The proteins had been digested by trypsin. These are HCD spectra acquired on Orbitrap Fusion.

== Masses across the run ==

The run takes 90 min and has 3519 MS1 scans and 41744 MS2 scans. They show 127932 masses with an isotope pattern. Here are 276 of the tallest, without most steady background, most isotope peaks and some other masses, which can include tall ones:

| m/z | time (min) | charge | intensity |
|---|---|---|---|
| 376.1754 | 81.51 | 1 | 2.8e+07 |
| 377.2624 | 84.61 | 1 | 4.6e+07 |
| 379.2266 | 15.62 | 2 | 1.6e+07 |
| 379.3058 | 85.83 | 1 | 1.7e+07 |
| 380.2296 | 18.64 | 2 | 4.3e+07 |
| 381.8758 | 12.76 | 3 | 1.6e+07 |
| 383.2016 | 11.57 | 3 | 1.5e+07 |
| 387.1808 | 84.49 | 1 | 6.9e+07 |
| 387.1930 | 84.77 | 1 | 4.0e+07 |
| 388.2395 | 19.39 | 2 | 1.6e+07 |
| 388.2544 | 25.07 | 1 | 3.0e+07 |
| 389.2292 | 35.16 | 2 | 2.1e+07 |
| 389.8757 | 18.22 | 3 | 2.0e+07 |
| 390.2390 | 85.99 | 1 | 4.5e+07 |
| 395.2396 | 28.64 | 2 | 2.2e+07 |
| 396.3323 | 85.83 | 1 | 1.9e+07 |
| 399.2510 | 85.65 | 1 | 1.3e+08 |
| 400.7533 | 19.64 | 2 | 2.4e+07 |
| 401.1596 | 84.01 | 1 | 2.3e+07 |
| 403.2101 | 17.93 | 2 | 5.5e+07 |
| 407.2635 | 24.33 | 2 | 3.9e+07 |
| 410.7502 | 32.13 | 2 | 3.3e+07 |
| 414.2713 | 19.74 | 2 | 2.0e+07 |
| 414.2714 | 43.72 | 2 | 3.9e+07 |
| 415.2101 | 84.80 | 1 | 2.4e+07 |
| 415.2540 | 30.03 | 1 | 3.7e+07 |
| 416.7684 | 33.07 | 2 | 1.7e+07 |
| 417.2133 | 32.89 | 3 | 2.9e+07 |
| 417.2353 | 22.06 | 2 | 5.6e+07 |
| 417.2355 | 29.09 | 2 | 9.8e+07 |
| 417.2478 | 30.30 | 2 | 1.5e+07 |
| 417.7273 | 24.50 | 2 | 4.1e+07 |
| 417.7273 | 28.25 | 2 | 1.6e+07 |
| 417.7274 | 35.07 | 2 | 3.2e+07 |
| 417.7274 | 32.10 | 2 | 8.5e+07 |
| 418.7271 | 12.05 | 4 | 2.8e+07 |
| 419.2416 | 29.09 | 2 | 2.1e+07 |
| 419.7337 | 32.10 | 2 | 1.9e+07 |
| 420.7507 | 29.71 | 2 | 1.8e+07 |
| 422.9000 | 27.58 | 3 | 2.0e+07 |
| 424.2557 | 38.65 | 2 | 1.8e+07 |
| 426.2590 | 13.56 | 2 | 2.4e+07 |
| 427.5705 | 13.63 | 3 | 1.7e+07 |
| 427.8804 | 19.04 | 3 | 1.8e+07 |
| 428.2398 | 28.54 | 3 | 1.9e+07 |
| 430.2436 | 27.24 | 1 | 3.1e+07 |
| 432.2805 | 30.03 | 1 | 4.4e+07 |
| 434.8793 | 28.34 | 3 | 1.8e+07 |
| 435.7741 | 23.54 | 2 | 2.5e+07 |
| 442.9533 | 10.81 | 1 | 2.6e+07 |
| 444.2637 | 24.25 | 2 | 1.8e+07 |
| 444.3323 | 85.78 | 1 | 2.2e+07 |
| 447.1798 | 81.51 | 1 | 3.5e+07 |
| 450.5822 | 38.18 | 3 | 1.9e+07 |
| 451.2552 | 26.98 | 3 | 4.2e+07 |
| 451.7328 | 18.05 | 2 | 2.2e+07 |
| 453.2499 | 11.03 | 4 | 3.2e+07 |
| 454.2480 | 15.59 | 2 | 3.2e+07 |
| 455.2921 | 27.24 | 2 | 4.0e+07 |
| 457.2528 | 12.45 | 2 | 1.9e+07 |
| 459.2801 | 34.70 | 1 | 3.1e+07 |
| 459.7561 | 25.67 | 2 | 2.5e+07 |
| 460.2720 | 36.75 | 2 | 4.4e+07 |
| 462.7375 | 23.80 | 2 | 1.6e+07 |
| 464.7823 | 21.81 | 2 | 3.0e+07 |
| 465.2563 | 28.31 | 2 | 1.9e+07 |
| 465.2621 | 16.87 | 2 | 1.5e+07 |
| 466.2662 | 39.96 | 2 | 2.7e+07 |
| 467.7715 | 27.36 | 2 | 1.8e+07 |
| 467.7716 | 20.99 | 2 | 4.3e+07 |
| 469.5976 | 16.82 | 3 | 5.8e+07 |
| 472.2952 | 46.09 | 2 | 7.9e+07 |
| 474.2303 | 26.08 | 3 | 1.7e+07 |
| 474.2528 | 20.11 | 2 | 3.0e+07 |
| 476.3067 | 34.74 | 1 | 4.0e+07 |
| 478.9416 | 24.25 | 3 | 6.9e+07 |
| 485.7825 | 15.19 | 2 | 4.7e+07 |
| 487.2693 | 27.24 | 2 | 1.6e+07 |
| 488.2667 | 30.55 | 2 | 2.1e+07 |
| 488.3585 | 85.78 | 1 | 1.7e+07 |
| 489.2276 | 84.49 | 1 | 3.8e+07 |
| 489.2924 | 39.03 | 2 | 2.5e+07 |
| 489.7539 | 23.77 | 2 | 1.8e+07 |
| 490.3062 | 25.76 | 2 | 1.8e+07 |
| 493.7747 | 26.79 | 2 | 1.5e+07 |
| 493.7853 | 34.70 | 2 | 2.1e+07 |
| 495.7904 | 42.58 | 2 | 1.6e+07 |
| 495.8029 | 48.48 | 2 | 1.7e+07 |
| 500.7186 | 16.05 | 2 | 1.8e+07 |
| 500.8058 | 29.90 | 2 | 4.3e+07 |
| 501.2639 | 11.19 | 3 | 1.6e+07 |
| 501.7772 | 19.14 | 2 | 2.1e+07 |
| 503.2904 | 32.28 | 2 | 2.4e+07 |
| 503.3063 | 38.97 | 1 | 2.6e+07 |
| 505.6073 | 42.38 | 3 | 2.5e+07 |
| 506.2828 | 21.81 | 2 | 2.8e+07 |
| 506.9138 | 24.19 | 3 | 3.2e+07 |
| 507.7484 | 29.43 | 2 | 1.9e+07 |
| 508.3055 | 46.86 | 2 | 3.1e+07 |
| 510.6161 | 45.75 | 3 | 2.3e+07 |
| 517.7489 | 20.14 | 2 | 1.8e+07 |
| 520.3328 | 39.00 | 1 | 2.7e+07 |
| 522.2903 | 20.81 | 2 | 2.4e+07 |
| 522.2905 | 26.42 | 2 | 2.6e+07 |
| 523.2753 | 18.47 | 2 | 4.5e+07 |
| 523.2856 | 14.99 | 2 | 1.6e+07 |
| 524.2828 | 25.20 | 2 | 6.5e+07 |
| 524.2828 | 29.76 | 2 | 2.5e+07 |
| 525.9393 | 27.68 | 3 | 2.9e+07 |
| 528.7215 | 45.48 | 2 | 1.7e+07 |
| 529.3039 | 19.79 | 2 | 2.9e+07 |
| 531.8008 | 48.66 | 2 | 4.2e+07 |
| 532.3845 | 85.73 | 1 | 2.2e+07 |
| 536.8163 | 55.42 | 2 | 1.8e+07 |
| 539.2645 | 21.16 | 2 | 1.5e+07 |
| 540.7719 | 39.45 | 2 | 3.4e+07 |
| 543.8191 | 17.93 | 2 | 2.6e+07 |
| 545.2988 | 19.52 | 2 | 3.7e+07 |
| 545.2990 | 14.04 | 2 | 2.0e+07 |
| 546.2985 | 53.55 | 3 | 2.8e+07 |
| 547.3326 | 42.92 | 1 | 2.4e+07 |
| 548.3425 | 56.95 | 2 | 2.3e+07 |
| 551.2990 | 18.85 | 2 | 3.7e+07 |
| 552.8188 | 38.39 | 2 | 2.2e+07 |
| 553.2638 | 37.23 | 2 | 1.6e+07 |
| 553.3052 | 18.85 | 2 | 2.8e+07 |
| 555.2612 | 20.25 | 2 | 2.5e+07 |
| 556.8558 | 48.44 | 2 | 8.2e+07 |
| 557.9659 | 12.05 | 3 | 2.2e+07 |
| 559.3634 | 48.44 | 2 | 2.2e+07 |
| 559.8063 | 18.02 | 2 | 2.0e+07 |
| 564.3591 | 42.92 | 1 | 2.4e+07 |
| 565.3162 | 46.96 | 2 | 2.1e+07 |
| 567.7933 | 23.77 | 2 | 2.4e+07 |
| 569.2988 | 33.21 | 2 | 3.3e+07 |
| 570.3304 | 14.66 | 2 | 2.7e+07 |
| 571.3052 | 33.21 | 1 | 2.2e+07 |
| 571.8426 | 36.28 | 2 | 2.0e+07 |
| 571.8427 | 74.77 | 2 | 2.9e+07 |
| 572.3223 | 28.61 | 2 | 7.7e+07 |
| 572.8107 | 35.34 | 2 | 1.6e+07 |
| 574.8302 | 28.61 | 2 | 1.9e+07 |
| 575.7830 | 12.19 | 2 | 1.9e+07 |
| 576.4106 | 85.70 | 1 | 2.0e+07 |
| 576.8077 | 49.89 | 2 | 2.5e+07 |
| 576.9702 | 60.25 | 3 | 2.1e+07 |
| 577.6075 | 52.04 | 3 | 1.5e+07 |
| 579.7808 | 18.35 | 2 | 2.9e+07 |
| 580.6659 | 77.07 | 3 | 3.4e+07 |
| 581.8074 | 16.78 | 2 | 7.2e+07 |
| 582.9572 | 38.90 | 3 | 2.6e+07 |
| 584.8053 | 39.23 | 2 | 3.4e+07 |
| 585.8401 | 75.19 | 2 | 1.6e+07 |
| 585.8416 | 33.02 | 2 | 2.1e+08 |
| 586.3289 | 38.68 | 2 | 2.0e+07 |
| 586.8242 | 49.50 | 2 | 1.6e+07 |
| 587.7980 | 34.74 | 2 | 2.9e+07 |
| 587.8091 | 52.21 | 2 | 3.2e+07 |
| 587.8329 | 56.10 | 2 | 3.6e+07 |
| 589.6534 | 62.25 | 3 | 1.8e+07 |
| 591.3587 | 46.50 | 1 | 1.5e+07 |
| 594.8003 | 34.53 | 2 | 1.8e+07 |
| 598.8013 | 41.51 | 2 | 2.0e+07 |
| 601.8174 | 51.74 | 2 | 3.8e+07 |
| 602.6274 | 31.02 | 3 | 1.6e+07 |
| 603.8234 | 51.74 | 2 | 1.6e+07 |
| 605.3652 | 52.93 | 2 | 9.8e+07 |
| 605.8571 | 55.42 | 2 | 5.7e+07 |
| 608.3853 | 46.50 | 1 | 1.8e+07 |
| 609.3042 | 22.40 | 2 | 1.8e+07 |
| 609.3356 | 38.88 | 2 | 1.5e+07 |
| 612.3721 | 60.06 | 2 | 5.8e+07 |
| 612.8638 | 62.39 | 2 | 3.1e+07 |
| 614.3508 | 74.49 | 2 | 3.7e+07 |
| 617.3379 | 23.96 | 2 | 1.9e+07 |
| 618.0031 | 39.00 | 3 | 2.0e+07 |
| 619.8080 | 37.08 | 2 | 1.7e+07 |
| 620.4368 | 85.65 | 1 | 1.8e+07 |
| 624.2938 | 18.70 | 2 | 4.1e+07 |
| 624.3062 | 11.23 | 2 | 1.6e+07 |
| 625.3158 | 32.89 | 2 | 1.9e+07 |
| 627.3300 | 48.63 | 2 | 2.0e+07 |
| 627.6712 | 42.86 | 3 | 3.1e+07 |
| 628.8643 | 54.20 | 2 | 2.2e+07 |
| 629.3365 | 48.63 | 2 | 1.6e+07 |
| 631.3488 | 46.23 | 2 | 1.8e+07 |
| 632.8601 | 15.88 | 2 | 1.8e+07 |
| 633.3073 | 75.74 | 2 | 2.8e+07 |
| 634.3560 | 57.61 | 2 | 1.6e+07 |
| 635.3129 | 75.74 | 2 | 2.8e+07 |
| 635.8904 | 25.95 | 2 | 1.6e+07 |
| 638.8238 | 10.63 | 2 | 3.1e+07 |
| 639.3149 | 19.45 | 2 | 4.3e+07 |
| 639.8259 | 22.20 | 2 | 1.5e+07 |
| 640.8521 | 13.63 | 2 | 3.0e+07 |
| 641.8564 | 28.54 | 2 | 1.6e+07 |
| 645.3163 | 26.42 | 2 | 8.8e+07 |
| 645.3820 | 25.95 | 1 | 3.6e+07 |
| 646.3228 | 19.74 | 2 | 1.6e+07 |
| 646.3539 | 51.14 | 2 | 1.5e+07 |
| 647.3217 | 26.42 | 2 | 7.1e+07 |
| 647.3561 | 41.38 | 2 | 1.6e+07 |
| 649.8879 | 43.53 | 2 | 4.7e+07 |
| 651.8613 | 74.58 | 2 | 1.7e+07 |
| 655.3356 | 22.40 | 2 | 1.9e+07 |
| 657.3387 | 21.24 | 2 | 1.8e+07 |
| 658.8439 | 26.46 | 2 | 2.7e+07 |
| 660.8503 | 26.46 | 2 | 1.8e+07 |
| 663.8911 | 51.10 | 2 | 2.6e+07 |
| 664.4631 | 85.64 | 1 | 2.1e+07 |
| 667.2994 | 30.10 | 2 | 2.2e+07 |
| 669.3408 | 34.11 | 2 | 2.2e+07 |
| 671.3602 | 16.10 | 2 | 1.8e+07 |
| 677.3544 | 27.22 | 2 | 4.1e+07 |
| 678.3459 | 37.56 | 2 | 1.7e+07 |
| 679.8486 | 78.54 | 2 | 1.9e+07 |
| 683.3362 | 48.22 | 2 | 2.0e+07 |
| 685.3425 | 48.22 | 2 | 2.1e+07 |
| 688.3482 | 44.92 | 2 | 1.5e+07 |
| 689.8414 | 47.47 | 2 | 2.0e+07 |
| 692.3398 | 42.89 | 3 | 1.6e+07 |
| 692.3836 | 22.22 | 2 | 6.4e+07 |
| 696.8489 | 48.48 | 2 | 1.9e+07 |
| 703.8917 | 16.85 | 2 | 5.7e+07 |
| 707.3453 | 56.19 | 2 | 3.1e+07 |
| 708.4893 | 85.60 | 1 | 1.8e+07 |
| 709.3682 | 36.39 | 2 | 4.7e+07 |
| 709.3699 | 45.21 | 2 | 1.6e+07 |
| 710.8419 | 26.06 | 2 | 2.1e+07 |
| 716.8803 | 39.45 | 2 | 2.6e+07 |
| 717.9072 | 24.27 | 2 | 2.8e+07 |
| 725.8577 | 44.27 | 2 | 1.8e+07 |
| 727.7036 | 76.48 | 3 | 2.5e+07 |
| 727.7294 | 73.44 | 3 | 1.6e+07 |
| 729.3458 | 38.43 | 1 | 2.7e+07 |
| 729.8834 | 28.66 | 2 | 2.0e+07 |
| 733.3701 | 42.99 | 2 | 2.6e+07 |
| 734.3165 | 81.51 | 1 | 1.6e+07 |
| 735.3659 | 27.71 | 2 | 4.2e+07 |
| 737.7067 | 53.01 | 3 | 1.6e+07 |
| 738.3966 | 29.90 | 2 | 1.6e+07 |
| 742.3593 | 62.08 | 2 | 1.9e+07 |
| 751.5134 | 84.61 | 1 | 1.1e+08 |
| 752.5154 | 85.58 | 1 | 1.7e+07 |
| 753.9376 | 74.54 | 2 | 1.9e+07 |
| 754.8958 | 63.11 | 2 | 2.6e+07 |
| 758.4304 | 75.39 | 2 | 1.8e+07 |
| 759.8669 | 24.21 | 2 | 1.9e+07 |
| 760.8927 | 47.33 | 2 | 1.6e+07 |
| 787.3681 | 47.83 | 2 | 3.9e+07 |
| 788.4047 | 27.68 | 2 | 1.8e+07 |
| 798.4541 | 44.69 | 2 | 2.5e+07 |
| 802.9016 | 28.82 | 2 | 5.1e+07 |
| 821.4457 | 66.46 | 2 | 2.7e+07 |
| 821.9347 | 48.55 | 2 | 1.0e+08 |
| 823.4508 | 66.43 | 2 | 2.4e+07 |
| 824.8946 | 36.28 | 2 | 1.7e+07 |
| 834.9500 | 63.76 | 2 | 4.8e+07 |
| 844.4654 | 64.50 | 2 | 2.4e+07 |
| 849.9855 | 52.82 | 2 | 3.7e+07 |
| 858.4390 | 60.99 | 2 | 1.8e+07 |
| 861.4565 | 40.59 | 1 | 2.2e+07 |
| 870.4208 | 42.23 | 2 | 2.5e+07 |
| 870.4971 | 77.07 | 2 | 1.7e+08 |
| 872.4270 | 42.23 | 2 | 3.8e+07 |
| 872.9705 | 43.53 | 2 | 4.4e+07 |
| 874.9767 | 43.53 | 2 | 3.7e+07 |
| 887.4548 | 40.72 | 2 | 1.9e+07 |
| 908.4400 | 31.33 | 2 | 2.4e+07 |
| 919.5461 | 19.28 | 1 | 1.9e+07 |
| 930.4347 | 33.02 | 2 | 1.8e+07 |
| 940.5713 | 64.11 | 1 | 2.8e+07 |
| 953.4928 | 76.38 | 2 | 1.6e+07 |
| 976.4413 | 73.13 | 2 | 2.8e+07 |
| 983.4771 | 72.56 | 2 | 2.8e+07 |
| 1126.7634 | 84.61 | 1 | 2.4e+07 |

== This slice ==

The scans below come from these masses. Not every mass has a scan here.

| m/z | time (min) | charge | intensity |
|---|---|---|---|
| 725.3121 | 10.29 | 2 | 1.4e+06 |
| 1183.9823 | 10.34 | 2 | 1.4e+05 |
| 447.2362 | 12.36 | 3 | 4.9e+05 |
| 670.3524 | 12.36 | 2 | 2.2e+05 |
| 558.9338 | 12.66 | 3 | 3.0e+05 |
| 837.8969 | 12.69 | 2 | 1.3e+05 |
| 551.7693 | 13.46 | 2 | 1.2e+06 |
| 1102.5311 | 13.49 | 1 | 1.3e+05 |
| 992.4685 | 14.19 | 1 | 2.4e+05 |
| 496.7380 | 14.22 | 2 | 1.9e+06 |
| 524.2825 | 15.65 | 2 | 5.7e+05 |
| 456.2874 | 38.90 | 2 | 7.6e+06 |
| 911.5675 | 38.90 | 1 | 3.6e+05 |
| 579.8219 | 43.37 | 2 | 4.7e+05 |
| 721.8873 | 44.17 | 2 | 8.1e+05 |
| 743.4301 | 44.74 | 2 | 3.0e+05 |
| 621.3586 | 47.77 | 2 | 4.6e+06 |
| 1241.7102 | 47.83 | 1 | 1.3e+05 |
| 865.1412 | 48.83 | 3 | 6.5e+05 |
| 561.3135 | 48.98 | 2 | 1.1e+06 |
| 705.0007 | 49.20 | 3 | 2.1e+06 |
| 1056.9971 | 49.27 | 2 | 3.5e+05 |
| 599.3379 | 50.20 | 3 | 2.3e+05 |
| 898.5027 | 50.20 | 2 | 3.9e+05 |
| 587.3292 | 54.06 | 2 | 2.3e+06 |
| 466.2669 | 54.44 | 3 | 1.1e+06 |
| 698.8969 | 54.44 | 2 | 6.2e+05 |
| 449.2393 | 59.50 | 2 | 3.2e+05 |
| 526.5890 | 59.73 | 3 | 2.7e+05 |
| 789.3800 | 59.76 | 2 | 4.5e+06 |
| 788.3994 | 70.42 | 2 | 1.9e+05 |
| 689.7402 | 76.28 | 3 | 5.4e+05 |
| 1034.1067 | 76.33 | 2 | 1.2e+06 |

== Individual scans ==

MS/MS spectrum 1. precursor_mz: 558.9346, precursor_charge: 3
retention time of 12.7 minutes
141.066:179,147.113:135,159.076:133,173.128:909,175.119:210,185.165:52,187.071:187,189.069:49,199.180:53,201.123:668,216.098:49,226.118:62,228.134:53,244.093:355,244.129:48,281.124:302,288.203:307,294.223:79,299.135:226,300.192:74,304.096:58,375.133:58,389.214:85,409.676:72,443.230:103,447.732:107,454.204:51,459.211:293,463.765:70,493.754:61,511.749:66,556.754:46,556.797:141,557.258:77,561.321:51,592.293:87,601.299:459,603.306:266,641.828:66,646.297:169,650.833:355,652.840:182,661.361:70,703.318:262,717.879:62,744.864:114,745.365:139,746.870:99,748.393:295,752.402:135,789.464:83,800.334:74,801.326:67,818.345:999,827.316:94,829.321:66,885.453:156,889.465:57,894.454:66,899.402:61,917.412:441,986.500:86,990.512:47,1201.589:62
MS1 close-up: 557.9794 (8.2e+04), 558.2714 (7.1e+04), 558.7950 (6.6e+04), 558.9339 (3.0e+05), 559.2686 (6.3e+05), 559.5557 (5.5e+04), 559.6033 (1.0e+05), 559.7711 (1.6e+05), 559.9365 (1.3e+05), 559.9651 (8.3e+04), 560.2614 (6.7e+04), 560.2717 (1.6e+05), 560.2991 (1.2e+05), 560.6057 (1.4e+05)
Possible identities:
  ADGMVSGATHSTANTVR	99%
Annotation: y12²⁺ = 601.30; y13²⁺ = 650.83; b3 = 244.09; y7 = 748.39; y1 = 175.12; b2 = 187.07; y8 = 885.45; y15²⁺+i = 745.37; a2 = 159.08; y15²⁺ = 744.86; y8²⁺ = 443.23; y12-H2O²⁺ = 592.29; y9 = 986.50; y6 = 661.36; y13-H2O²⁺ = 641.83; y12 = 1201.59; int VSG-H2O = 226.12; y9²⁺ = 493.75; int DGM = 304.10; b4 = 375.13; a3 = 216.10; int VSG = 244.13

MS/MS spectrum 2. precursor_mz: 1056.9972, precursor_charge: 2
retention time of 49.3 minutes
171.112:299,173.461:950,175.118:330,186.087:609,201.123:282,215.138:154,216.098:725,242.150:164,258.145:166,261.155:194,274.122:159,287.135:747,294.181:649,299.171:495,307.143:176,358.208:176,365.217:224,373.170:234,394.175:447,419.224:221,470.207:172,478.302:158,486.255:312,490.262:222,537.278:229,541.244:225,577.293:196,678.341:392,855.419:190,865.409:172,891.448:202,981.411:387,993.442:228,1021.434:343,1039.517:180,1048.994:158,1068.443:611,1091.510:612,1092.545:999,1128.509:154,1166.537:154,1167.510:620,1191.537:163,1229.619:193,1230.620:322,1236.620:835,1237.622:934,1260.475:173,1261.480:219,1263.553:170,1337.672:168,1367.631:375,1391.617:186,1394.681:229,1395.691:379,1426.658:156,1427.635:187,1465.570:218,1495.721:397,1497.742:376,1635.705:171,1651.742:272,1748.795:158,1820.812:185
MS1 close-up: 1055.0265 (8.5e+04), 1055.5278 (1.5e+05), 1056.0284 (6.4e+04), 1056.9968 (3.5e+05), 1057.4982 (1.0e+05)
Possible identities:
  ANLYDGSYHPVDSSELAFK	90%
Annotation: y10 = 1092.55; y2 = 294.18; b2 = 186.09; b3 = 299.17; b9 = 1021.43; y15 = 1651.74; a9 = 993.44; y3 = 365.22; y11 = 1229.62; b15 = 1635.71; y4 = 478.30; b16 = 1748.80
Apparently also in the isolation window: SQAVM(+15.99)DGFSDSDWEAYC(+57.02)K, charge 2, m/z 1056.42; its peaks: b2 = 216.10; b3 = 287.14; y2 = 307.14; y3 = 470.21; y4 = 541.24; y10 = 1260.48

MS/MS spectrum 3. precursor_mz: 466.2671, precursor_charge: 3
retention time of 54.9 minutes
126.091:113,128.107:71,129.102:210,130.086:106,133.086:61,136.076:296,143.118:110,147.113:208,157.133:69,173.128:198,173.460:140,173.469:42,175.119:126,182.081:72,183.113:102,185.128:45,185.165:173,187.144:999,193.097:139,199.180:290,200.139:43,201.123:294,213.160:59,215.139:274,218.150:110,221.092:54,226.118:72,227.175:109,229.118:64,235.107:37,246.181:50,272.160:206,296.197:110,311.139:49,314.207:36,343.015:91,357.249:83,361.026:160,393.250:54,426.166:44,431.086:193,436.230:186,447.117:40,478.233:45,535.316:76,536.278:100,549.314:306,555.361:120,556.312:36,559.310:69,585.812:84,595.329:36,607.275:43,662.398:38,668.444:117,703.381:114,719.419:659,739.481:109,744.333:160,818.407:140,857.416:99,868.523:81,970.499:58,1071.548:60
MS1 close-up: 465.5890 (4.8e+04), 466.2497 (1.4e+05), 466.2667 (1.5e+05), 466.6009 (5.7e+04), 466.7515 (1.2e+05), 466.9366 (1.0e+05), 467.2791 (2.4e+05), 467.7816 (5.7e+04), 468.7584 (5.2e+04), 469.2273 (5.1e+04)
Possible identities:
  ILVTLLHEMEAK	99%
Annotation: y2-NH3 = 201.12; a2 = 199.18; y1-H2O = 129.10; y1 = 147.11; y6 = 744.33; int LVT-H2O = 296.20; y2 = 218.15; b2 = 227.18; y1-NH3 = 130.09; y9²⁺ = 536.28; y7 = 857.42; y10²⁺ = 585.81; y9 = 1071.55; y8 = 970.50; y4 = 478.23; y2-H2O = 200.14; y5 = 607.28; int LVT = 314.21

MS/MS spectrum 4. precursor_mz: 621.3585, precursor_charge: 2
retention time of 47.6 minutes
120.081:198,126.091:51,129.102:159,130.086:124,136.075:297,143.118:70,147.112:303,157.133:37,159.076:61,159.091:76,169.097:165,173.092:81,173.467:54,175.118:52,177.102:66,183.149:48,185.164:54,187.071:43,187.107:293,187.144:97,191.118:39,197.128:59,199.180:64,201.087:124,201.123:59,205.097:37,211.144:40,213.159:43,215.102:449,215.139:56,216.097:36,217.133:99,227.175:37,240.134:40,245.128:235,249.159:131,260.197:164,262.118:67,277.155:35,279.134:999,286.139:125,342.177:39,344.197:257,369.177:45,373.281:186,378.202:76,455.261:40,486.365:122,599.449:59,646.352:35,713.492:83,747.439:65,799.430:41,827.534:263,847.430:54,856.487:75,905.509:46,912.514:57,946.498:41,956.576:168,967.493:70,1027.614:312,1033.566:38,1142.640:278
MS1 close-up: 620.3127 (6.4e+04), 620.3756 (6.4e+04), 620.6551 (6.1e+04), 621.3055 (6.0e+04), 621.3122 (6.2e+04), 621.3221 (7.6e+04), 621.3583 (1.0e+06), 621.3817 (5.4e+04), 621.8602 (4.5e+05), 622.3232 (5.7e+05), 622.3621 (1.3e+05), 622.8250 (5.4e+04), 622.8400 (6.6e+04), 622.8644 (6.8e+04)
Possible identities:
  VDAEQNLLLVK	98%
Annotation: b2 = 215.10; y9 = 1027.61; y1 = 147.11; a2 = 187.11; y10 = 1142.64; y7 = 827.53; y8 = 956.58; y1-H2O = 129.10; b3 = 286.14; y1-NH3 = 130.09

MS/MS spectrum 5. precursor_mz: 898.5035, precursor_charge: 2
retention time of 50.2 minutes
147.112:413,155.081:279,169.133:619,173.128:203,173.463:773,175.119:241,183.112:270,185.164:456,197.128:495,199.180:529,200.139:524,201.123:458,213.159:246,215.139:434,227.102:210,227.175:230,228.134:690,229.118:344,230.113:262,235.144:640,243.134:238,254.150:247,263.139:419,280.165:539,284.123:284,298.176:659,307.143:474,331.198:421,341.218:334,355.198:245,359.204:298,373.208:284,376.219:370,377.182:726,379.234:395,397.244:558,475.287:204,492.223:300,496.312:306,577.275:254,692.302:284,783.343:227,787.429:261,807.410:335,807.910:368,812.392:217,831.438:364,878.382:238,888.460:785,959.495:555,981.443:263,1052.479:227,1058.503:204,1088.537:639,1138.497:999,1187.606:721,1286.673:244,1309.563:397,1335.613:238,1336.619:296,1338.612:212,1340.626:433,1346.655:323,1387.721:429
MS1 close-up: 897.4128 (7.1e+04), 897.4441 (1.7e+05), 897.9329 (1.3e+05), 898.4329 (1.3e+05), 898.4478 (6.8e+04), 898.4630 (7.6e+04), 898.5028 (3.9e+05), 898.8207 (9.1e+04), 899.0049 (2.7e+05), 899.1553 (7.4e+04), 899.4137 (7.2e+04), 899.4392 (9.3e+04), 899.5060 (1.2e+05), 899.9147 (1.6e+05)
Possible identities:
  VIPVTVVEAGPC(+57.02)VVTQK	99%
Annotation: y8 = 888.46; y11 = 1187.61; int PVT = 298.18; y10 = 1088.54; int PVTV = 397.24; y9 = 959.50; int PVT-H2O = 280.17; a2 = 185.16; y13 = 1387.72; y1 = 147.11; y3 = 376.22; y7 = 831.44; int PVTVV = 496.31; b2 = 213.16; y12 = 1286.67; y4 = 475.29

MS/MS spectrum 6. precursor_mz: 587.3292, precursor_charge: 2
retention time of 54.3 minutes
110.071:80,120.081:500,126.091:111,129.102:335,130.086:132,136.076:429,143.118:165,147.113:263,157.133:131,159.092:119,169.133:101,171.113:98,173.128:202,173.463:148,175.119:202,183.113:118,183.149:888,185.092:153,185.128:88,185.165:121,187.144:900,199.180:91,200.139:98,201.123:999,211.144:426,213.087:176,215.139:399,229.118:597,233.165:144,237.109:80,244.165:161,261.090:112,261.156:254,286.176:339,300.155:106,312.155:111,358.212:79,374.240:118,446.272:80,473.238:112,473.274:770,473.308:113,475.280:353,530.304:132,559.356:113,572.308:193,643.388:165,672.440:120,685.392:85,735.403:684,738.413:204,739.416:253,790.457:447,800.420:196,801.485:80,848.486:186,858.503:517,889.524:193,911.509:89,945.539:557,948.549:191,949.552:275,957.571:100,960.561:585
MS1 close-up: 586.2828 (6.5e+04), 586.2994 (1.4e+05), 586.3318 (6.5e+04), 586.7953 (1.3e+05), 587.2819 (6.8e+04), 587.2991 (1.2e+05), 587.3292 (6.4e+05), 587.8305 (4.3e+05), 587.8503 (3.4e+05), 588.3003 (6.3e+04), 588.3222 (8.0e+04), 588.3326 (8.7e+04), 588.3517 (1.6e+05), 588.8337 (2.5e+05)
Possible identities:
  VEPIFDVINK	99%
Annotation: a2 = 201.12; y8²⁺ = 473.27; y6 = 735.40; b2 = 229.12; y8 = 945.54; F immonium = 120.08; y1-H2O = 129.10; y1 = 147.11; y2 = 261.16; b7 = 800.42; int PIFDV = 572.31; y7 = 848.49; y1-NH3 = 130.09; y3 = 374.24; y4 = 473.31; int PIFD = 473.24; int PIFDVI = 685.39; int PIF = 358.21

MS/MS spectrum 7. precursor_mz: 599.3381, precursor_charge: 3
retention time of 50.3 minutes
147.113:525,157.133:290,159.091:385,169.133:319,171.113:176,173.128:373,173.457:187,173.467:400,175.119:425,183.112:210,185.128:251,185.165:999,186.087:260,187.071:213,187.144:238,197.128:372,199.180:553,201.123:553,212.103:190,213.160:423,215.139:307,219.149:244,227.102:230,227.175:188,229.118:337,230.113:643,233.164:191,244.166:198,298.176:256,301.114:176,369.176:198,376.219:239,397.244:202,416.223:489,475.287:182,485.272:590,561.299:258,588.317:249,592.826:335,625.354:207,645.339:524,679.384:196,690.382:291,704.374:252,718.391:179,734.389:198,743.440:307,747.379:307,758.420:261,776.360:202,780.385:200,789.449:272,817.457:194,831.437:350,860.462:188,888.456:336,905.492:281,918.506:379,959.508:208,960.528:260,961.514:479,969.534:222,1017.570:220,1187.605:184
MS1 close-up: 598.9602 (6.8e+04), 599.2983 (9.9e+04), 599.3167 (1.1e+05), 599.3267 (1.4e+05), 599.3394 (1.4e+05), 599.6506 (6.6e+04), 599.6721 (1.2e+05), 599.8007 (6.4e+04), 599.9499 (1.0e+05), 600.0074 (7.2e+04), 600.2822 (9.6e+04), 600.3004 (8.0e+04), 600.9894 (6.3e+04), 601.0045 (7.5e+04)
The same neutral mass as scan 5, at another charge and at about the same time. Shared peaks include scan 5's b2, y1, y3, y4, y7, y8 and y11.
Possible identities:
  VIPVTVVEAGPC(+57.02)VVTQK	99%
Annotation: a2 = 185.17; y1 = 147.11; y7²⁺ = 416.22; b2 = 213.16; y7 = 831.44; y8 = 888.46; int PVT = 298.18; y3 = 376.22; int PVTVVE = 625.35; int PVTV = 397.24; y6 = 734.39; y11 = 1187.61; y4 = 475.29

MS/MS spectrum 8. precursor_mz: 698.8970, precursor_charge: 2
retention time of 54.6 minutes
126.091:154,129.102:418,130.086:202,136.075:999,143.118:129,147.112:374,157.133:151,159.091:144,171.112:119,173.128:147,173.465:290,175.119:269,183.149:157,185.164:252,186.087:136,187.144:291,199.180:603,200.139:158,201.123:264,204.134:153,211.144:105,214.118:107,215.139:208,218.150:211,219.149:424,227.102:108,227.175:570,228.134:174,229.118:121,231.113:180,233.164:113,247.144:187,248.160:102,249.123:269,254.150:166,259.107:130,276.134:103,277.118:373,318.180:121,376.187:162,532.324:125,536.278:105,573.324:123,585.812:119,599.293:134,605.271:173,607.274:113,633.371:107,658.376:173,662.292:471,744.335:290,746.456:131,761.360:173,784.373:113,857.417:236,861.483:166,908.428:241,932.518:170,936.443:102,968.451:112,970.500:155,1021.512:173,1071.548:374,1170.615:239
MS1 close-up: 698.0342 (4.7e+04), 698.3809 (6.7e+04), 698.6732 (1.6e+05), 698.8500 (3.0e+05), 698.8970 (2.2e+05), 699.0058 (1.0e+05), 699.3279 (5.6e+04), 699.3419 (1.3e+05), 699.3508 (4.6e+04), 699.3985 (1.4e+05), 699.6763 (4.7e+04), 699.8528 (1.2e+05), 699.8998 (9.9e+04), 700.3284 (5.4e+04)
Same neutral mass as scan 3, in a different charge state and at about the same time. Shared peaks include that scan's y2, y5, y6, y7, y8, y9, y9²⁺ and y10²⁺.
Possible identities:
  ILVTLLHEMEAK	99%
Annotation: a2 = 199.18; b2 = 227.18; y1-H2O = 129.10; y1 = 147.11; y9 = 1071.55; y6 = 744.34; y2-NH3 = 201.12; y10 = 1170.62; y7 = 857.42; y2 = 218.15; y1-NH3 = 130.09; y2-H2O = 200.14; y8 = 970.50; y10²⁺ = 585.81; y5 = 607.27; y9²⁺ = 536.28
Apparently also in the isolation window: YGDGAADITPLFR, charge 2, m/z 698.35; its peaks: y1 = 175.12; y4 = 532.32; y5 = 633.37; y6 = 746.46; y7 = 861.48; y8 = 932.52

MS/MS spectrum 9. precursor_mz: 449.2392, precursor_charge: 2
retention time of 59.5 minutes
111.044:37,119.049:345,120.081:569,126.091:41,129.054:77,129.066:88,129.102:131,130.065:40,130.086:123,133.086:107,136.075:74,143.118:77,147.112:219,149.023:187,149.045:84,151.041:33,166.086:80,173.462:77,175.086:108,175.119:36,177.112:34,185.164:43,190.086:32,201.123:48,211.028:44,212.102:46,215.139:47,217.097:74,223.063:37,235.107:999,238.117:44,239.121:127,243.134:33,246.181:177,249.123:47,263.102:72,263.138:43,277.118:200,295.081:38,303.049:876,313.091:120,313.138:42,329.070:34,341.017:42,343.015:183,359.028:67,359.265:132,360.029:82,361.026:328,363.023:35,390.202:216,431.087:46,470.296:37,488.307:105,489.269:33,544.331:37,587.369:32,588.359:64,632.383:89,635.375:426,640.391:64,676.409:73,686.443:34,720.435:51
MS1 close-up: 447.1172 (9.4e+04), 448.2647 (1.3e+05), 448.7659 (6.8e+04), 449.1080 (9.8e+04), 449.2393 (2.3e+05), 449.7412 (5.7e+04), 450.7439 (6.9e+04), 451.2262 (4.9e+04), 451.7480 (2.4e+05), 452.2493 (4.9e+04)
Possible identities:
  DFFELVK	95%
Annotation: a2 = 235.11; F immonium = 120.08; y5 = 635.38; y1 = 147.11; int FEL = 390.20; y2 = 246.18; y3 = 359.27; y1-H2O = 129.10; y1-NH3 = 130.09; y4 = 488.31; b2 = 263.10; y4-H2O = 470.30; int FELV = 489.27

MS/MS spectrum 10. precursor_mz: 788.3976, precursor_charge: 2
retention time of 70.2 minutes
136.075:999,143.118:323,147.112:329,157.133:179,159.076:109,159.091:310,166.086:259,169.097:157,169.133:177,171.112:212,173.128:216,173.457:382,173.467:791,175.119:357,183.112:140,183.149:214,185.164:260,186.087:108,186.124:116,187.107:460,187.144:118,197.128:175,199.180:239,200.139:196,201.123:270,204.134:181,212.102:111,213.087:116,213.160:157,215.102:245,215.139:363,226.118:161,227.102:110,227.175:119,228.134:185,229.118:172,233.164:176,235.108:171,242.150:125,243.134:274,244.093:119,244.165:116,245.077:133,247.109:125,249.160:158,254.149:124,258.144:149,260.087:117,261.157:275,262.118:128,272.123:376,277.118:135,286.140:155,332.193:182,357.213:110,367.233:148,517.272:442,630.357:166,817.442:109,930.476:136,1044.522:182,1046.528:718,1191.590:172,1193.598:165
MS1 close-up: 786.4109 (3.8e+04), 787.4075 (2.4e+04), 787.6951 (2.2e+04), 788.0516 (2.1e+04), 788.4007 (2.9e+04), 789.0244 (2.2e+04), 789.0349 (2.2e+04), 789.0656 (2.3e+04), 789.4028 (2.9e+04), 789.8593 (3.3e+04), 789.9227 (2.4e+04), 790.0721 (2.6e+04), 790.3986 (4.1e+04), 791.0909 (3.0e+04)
Possible identities:
  DVGLFNNWIGQAGGK	99%
Annotation: a2 = 187.11; y6 = 517.27; b3 = 272.12; y1 = 147.11; W immonium = 159.09; y3 = 261.16; b2 = 215.10; y4 = 332.19; y10 = 1044.52; y2 = 204.13; y11 = 1191.59; y7 = 630.36; y9 = 930.48; y2-H2O = 186.12; int AGG = 186.09

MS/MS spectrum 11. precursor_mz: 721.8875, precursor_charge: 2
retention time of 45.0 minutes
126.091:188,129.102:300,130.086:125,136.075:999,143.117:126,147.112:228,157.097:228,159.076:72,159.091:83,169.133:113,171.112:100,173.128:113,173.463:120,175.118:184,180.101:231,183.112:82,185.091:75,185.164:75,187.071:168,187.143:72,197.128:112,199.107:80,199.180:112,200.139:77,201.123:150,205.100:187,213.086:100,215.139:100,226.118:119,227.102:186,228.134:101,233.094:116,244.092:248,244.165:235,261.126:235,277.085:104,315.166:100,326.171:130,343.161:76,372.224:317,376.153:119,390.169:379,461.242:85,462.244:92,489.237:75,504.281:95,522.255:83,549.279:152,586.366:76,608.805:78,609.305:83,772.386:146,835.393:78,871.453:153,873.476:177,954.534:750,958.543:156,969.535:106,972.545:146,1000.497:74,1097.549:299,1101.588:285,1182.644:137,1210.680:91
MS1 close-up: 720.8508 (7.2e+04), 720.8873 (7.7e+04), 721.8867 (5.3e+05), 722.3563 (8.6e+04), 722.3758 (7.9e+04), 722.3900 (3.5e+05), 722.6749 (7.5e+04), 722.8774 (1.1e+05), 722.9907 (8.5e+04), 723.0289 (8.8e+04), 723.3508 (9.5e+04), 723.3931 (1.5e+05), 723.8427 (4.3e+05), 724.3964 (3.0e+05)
Possible identities:
  IM(+15.99)EVPVGDQLIGR	90%
Annotation: y9 = 954.53; b3 = 390.17; b2 = 261.13; y1 = 175.12; y11 = 1182.64; b3-CH4SO = 326.17; b2-CH4SO = 197.13; a4 = 461.24; y5 = 586.37; b4 = 489.24

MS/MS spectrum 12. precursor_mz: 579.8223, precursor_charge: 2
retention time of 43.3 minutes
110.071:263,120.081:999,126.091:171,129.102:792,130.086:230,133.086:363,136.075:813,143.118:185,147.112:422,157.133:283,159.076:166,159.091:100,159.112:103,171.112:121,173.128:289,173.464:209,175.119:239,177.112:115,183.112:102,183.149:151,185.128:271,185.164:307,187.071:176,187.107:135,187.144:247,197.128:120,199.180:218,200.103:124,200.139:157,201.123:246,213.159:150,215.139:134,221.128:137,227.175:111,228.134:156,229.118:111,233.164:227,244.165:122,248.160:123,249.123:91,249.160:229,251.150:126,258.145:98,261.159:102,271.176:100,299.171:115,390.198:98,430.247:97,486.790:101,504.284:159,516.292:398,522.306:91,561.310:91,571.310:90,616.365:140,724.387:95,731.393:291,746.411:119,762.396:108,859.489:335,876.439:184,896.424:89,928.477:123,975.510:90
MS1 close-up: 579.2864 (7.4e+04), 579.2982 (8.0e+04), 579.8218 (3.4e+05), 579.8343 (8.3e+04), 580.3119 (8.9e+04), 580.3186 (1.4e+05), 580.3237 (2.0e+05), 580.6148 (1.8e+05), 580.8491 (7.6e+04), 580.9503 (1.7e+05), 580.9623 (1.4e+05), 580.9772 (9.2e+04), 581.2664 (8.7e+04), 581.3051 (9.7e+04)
Possible identities:
  DALKDLLNEK	99%
Annotation: y1-H2O = 129.10; y1 = 147.11; y7 = 859.49; y6 = 731.39; y1-NH3 = 130.09; b2 = 187.07; a2 = 159.08; y5 = 616.37; y8²⁺ = 486.79; y2-H2O = 258.15; y3 = 390.20; y7²⁺ = 430.25; y9²⁺ = 522.31; precursor-NH3²⁺ = 571.31

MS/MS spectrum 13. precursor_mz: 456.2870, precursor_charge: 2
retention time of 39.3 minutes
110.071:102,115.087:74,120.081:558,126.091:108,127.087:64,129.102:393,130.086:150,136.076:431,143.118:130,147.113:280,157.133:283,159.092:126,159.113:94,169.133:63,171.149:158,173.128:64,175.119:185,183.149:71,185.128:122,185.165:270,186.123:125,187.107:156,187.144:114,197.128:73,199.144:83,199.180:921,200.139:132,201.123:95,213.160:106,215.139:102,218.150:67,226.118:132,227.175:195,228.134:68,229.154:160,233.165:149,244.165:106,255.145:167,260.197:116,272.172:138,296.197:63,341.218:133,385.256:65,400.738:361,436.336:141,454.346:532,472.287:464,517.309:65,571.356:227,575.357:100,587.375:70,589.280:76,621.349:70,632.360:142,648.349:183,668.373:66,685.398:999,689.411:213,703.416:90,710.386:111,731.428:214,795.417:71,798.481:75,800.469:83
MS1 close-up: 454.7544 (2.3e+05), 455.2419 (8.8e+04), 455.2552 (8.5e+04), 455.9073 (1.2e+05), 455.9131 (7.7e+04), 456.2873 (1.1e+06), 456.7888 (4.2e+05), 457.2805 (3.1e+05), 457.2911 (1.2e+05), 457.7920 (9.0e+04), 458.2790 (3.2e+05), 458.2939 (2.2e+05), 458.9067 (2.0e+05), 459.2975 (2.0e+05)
Possible identities:
  LINVSLPR	99%
Annotation: y6 = 685.40; a2 = 199.18; y4 = 472.29; y5 = 571.36; b2 = 227.18; y1 = 175.12; y2-NH3 = 255.15; y2 = 272.17; b3 = 341.22; y7 = 798.48; y4-NH3²⁺ = 228.13; y6-NH3 = 668.37; y3 = 385.26

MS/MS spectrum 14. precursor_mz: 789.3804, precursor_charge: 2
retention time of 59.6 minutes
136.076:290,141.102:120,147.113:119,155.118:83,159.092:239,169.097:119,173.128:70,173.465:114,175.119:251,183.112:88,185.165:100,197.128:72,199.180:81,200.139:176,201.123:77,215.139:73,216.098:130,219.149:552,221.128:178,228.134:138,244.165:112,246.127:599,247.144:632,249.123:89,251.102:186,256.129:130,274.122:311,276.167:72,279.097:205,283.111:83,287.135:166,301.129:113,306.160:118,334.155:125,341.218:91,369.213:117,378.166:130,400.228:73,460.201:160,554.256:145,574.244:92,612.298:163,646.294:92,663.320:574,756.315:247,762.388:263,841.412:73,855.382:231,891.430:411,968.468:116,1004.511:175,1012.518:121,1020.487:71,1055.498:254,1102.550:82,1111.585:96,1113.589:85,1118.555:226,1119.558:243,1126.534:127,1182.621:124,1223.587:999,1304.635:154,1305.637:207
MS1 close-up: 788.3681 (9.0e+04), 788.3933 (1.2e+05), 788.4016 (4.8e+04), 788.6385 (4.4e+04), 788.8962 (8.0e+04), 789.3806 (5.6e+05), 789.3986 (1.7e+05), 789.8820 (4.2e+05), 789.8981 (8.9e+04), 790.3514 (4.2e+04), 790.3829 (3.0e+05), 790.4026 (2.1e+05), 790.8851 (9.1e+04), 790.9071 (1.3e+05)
Possible identities:
  C(+57.02)LWNIEVPNNYR	99%
Annotation: a2 = 246.13; y5 = 663.32; y7 = 891.43; b2 = 274.12; Y immonium = 136.08; y6 = 762.39; y1 = 175.12; y9+i = 1119.56; W immonium = 159.09; y9 = 1118.56; y10+i = 1305.64; y8 = 1004.51; b3 = 460.20; y10 = 1304.64; b9 = 1126.53; y5-NH3 = 646.29; b4 = 574.24

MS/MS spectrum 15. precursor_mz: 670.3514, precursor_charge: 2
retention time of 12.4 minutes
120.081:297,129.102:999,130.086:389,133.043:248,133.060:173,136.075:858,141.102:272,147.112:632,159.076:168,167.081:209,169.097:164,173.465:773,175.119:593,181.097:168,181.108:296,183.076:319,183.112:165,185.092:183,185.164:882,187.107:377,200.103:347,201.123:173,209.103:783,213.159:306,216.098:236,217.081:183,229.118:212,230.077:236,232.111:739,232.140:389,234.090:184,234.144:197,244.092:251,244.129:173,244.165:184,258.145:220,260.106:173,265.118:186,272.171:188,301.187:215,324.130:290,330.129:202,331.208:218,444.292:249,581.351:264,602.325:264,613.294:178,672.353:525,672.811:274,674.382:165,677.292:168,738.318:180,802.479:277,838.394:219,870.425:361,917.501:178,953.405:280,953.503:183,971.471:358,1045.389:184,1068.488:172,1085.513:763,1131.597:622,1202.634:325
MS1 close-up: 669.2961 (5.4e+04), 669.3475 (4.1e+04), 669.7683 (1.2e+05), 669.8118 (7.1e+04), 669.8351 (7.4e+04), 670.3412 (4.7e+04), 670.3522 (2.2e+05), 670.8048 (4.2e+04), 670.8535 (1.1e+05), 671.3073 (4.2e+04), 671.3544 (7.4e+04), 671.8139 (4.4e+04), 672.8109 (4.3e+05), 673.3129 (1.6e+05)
Possible identities:
  HADVDKVVEATR	99%
Annotation: b2 = 209.10; y10 = 1131.60; y1 = 175.12; y11 = 1202.63; a2 = 181.11; b3 = 324.13; y7 = 802.48; y8 = 917.50; y6 = 674.38

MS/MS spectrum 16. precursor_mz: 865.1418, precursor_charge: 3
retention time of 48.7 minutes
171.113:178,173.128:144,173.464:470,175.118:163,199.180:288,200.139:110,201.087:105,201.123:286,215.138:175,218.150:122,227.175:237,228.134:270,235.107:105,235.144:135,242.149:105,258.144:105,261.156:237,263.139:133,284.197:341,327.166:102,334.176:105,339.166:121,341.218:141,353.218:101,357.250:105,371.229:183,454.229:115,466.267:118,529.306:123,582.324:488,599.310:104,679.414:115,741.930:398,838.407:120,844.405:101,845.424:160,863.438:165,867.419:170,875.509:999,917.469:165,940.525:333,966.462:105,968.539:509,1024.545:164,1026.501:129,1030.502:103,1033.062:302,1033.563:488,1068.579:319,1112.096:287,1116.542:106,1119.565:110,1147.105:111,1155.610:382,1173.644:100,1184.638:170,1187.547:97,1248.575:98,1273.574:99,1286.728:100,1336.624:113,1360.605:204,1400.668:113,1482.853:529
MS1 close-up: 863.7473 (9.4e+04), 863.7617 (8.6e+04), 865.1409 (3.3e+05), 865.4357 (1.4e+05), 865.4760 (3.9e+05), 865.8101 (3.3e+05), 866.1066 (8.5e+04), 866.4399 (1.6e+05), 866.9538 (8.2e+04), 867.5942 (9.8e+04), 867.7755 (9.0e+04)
Possible identities:
  GLLSSAEGEPAVPVLSNHRPPQPLK	99%
Annotation: y16²⁺ = 875.51; y13 = 1482.85; y18²⁺ = 968.54; y19²⁺+i = 1033.56; y13²⁺ = 741.93; y22²⁺ = 1155.61; b3 = 284.20; y20²⁺ = 1068.58; y19²⁺ = 1033.06; int LL-CO = 199.18; y21²⁺ = 1112.10; int LS = 201.12; int LL = 227.18; b4 = 371.23; b2 = 171.11; y19-NH3²⁺ = 1024.55; int LS-CO = 173.13; y6 = 679.41; y22-NH3²⁺ = 1147.11; int AE = 201.09; y3 = 357.25; b9 = 844.41; b4-H2O = 353.22; y11 = 1286.73; y10 = 1173.64

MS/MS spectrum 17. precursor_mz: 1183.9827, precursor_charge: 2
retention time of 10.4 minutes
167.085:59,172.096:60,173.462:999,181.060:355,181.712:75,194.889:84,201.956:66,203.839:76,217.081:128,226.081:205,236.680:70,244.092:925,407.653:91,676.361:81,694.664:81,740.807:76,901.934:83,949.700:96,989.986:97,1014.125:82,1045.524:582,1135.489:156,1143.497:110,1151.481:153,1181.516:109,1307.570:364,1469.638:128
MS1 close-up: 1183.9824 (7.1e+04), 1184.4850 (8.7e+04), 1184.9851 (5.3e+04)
Possible identities: unidentified

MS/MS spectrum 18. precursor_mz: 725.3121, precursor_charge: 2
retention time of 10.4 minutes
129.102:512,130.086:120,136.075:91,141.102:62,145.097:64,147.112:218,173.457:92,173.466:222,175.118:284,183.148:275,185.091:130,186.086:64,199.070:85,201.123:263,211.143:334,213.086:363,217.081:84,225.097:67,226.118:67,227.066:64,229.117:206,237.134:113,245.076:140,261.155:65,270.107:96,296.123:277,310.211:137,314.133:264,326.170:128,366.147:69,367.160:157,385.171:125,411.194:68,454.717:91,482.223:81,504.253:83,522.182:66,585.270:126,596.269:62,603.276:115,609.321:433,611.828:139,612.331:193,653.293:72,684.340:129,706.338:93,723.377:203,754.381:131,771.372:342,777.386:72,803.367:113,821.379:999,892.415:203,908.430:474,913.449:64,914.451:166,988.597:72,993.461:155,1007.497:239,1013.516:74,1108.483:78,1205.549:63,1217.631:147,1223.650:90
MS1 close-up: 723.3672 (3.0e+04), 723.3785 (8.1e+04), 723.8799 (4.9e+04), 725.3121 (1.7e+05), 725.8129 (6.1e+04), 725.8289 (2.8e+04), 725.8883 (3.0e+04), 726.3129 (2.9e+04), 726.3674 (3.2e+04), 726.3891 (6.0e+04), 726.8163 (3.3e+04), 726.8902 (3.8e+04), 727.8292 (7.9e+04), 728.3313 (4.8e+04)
Possible identities:
  EDPDTAPAGTTSC(+57.02)K	99%
Annotation: y8 = 821.38; y1-H2O = 129.10; a3 = 314.13; y1 = 147.11; y9 = 892.42; y10 = 993.46; b2 = 245.08; int PDTA = 385.17; y1-NH3 = 130.09; y12²⁺ = 603.28; y8-H2O = 803.37; a2 = 217.08; int PDTAP = 482.22; y11 = 1108.48; y6 = 653.29; y8²⁺ = 411.19; int PAG = 226.12; b2-H2O = 227.07; y12 = 1205.55; y5 = 596.27

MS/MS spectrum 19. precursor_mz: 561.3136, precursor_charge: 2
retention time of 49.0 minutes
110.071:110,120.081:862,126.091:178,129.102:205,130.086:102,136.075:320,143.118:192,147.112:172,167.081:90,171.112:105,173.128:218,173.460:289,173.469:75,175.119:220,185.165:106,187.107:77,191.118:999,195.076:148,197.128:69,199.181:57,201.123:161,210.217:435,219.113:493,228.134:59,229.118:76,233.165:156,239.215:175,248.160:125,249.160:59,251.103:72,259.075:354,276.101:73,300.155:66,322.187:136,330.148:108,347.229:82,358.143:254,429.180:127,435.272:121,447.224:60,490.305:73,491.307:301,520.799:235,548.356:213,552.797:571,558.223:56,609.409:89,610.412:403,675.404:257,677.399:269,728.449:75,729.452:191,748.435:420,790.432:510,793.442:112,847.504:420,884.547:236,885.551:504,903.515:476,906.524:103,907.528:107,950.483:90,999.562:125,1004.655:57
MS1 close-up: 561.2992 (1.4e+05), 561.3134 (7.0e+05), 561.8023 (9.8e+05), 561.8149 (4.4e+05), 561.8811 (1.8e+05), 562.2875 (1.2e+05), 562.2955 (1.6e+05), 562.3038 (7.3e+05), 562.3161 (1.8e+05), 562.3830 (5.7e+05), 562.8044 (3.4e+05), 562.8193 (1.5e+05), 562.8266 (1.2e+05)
Possible identities:
  FAIDIGGSLTK	35%
  AFLDISQVTK	25%
  AFLDLSQVTK	20%
Annotation, assuming the first: a2 = 191.12; F immonium = 120.08; precursor-NH3²⁺ = 552.80; y8 = 790.43; b2 = 219.11; y9 = 903.52; y7 = 675.40; y1-H2O = 129.10; y1 = 147.11; y2 = 248.16; y1-NH3 = 130.09; int AID = 300.16; b4 = 447.22; int IGG = 228.13

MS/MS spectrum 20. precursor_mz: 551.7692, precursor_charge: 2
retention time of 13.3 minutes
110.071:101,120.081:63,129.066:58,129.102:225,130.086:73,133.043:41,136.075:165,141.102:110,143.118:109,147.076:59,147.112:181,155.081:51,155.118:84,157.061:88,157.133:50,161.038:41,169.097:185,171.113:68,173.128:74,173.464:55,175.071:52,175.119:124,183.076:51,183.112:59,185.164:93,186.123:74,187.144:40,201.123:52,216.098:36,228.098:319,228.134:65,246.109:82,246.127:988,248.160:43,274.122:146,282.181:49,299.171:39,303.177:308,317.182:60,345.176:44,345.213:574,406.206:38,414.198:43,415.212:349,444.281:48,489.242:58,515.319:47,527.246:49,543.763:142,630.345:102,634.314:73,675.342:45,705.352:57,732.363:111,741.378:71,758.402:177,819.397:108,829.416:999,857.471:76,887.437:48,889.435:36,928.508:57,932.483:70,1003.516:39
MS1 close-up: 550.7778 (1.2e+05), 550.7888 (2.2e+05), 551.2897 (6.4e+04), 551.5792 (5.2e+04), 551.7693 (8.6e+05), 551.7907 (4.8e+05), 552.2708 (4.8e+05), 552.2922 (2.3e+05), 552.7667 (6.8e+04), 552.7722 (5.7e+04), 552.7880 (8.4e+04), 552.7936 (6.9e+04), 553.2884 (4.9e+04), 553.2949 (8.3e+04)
Possible identities:
  C(+57.02)IPGSVADQR	99%
Annotation: y8 = 829.42; a2 = 246.13; y8²⁺ = 415.21; y2 = 303.18; b2 = 274.12; y1 = 175.12; y7 = 732.36; y4 = 489.24; int PGSVAD = 527.25; y6 = 675.34; int VADQ = 414.20; a1 = 133.04; y8-H2O²⁺ = 406.21

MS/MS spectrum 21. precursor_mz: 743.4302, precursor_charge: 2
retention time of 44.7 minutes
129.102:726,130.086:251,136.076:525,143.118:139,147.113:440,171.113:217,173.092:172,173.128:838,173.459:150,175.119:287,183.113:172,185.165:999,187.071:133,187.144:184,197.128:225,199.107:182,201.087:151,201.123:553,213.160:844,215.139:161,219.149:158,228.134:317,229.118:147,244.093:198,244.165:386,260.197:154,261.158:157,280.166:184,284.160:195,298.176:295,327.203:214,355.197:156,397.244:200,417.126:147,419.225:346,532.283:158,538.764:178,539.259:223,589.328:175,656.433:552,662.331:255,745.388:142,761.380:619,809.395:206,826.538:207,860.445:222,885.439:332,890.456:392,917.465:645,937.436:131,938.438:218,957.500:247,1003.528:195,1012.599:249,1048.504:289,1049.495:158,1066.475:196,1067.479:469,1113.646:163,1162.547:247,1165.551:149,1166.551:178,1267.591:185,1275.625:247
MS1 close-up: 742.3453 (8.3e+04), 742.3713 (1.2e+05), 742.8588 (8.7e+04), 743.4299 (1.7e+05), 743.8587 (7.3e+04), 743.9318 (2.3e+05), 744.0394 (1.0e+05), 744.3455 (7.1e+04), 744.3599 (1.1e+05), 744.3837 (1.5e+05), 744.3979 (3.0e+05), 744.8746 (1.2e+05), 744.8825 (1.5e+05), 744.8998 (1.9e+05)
Possible identities:
  TVTATGEGIPTVVIK	99%
Annotation: a2 = 173.13; y1-H2O = 129.10; b2 = 201.12; y6 = 656.43; y1 = 147.11; int PTV = 298.18; y1-NH3 = 130.09; y10 = 1012.60; y8 = 826.54; int PTVV = 397.24; int GEG = 244.09; b3-H2O = 284.16; int PTV-H2O = 280.17; b2-H2O = 183.11; y11 = 1113.65; b4-H2O = 355.20; y2 = 260.20
Apparently also in the isolation window: IVLNMGVGDAVSNAK, charge 2, m/z 744.40; its peaks: b2 = 213.16; y4 = 419.23; y6 = 589.33; y8 = 761.38; y9 = 860.45; y10 = 917.47; y11 = 1048.50; y12 = 1162.55; y13 = 1275.63

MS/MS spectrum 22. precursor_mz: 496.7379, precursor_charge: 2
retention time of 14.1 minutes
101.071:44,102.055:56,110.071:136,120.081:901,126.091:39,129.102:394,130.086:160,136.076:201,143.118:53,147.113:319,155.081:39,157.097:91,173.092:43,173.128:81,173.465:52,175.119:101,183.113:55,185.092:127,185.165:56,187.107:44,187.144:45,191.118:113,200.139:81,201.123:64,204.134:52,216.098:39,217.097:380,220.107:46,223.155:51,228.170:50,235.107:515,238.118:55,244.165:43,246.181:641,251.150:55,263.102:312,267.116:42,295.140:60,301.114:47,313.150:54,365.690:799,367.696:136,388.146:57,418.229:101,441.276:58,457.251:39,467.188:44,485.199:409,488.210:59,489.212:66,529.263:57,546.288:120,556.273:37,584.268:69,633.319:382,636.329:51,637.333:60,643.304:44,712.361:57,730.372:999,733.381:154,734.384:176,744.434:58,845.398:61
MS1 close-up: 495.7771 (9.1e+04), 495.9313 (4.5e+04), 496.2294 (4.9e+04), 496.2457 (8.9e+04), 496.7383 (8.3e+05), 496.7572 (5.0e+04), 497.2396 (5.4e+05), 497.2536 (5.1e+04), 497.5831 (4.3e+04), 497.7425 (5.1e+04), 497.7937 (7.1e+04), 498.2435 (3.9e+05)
Possible identities:
  FDPSQGDVK	99%
Annotation: y7 = 730.37; F immonium = 120.08; y7²⁺ = 365.69; y2 = 246.18; a2 = 235.11; int PSQGD = 485.20; y1-H2O = 129.10; y6 = 633.32; y1 = 147.11; b2 = 263.10; y1-NH3 = 130.09; int PS = 185.09; y5 = 546.29; y4 = 418.23; int PS-CO = 157.10; int PSQGDV = 584.27; y8 = 845.40; int PSQ-H2O = 295.14; y7-H2O = 712.36; y5-NH3 = 529.26; int SQGD = 388.15; int PSQ = 313.15; y2-H2O = 228.17; int QGD = 301.11; Q immonium = 101.07; int SQ = 216.10

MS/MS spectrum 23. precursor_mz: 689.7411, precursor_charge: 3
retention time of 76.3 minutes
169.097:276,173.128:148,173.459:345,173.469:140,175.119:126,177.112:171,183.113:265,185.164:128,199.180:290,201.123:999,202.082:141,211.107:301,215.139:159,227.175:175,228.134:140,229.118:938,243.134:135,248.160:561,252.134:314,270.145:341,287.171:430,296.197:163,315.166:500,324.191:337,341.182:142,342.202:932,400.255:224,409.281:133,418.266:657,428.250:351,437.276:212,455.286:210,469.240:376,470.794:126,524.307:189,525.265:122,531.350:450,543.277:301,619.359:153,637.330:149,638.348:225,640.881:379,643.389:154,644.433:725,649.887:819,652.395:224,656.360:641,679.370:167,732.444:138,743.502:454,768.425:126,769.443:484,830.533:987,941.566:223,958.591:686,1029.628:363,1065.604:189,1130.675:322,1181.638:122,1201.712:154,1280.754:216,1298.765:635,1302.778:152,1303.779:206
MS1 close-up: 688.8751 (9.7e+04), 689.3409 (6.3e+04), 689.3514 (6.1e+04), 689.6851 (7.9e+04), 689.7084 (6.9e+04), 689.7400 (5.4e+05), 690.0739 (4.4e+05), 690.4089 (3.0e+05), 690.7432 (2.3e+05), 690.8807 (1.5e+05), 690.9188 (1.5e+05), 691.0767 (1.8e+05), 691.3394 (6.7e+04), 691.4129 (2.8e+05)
Possible identities:
  EVIISGGIPATAQSVILGITK	99%
Annotation: a2 = 201.12; y8 = 830.53; b2 = 229.12; b3 = 342.20; y13²⁺ = 649.89; y6 = 644.43; y9 = 958.59; y4 = 418.27; b7 = 656.36; y13 = 1298.77; y2 = 248.16; int QSV = 315.17; b8 = 769.44; y7 = 743.50; y5 = 531.35; y13-H2O²⁺ = 640.88; int PATAQ = 469.24; y10 = 1029.63; int QSVI = 428.25; int PAT = 270.15; b3-H2O = 324.19; y11 = 1130.68; int PAT-H2O = 252.13; b2-H2O = 211.11; int II-CO = 199.18; int PA = 169.10; b7-H2O = 638.35; y4-H2O = 400.26; y9-NH3 = 941.57; y13-H2O = 1280.75; b4-H2O = 437.28; b4 = 455.29; b5-H2O = 524.31; int II = 227.18; int IT = 215.14; y12 = 1201.71; int PATA = 341.18; int SGG = 202.08; int GGI = 228.13; y9-H2O²⁺ = 470.79

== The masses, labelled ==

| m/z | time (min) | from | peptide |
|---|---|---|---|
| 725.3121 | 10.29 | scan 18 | EDPDTAPAGTTSC(+57.02)K |
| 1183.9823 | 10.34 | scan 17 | unassigned |
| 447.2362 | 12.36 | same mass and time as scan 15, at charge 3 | HADVDKVVEATR |
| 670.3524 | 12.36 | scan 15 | HADVDKVVEATR |
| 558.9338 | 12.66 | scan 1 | ADGMVSGATHSTANTVR |
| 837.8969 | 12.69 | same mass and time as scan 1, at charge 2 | ADGMVSGATHSTANTVR |
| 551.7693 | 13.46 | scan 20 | C(+57.02)IPGSVADQR |
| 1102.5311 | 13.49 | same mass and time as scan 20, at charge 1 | C(+57.02)IPGSVADQR |
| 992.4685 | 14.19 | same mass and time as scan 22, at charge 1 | FDPSQGDVK |
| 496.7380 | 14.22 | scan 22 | FDPSQGDVK |
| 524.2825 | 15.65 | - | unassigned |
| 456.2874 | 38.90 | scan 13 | LINVSLPR |
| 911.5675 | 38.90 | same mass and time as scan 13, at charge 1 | LINVSLPR |
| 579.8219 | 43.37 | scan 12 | DALKDLLNEK |
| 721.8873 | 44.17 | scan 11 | IM(+15.99)EVPVGDQLIGR |
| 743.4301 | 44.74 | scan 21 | TVTATGEGIPTVVIK |
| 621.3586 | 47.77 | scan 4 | VDAEQNLLLVK |
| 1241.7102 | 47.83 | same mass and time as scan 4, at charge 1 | VDAEQNLLLVK |
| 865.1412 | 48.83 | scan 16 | GLLSSAEGEPAVPVLSNHRPPQPLK |
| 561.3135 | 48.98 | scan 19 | FAIDIGGSLTK (only a guess) |
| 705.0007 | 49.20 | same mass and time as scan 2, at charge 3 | ANLYDGSYHPVDSSELAFK |
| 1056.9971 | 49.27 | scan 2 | ANLYDGSYHPVDSSELAFK |
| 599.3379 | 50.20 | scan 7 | VIPVTVVEAGPC(+57.02)VVTQK |
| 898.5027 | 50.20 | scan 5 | VIPVTVVEAGPC(+57.02)VVTQK |
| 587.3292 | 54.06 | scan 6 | VEPIFDVINK |
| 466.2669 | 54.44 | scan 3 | ILVTLLHEMEAK |
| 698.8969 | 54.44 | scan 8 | ILVTLLHEMEAK |
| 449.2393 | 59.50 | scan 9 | DFFELVK |
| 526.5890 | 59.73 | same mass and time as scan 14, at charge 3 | C(+57.02)LWNIEVPNNYR |
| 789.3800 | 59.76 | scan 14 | C(+57.02)LWNIEVPNNYR |
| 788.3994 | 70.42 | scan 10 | DVGLFNNWIGQAGGK |
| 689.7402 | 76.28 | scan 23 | EVIISGGIPATAQSVILGITK |
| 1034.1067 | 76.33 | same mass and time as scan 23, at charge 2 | EVIISGGIPATAQSVILGITK |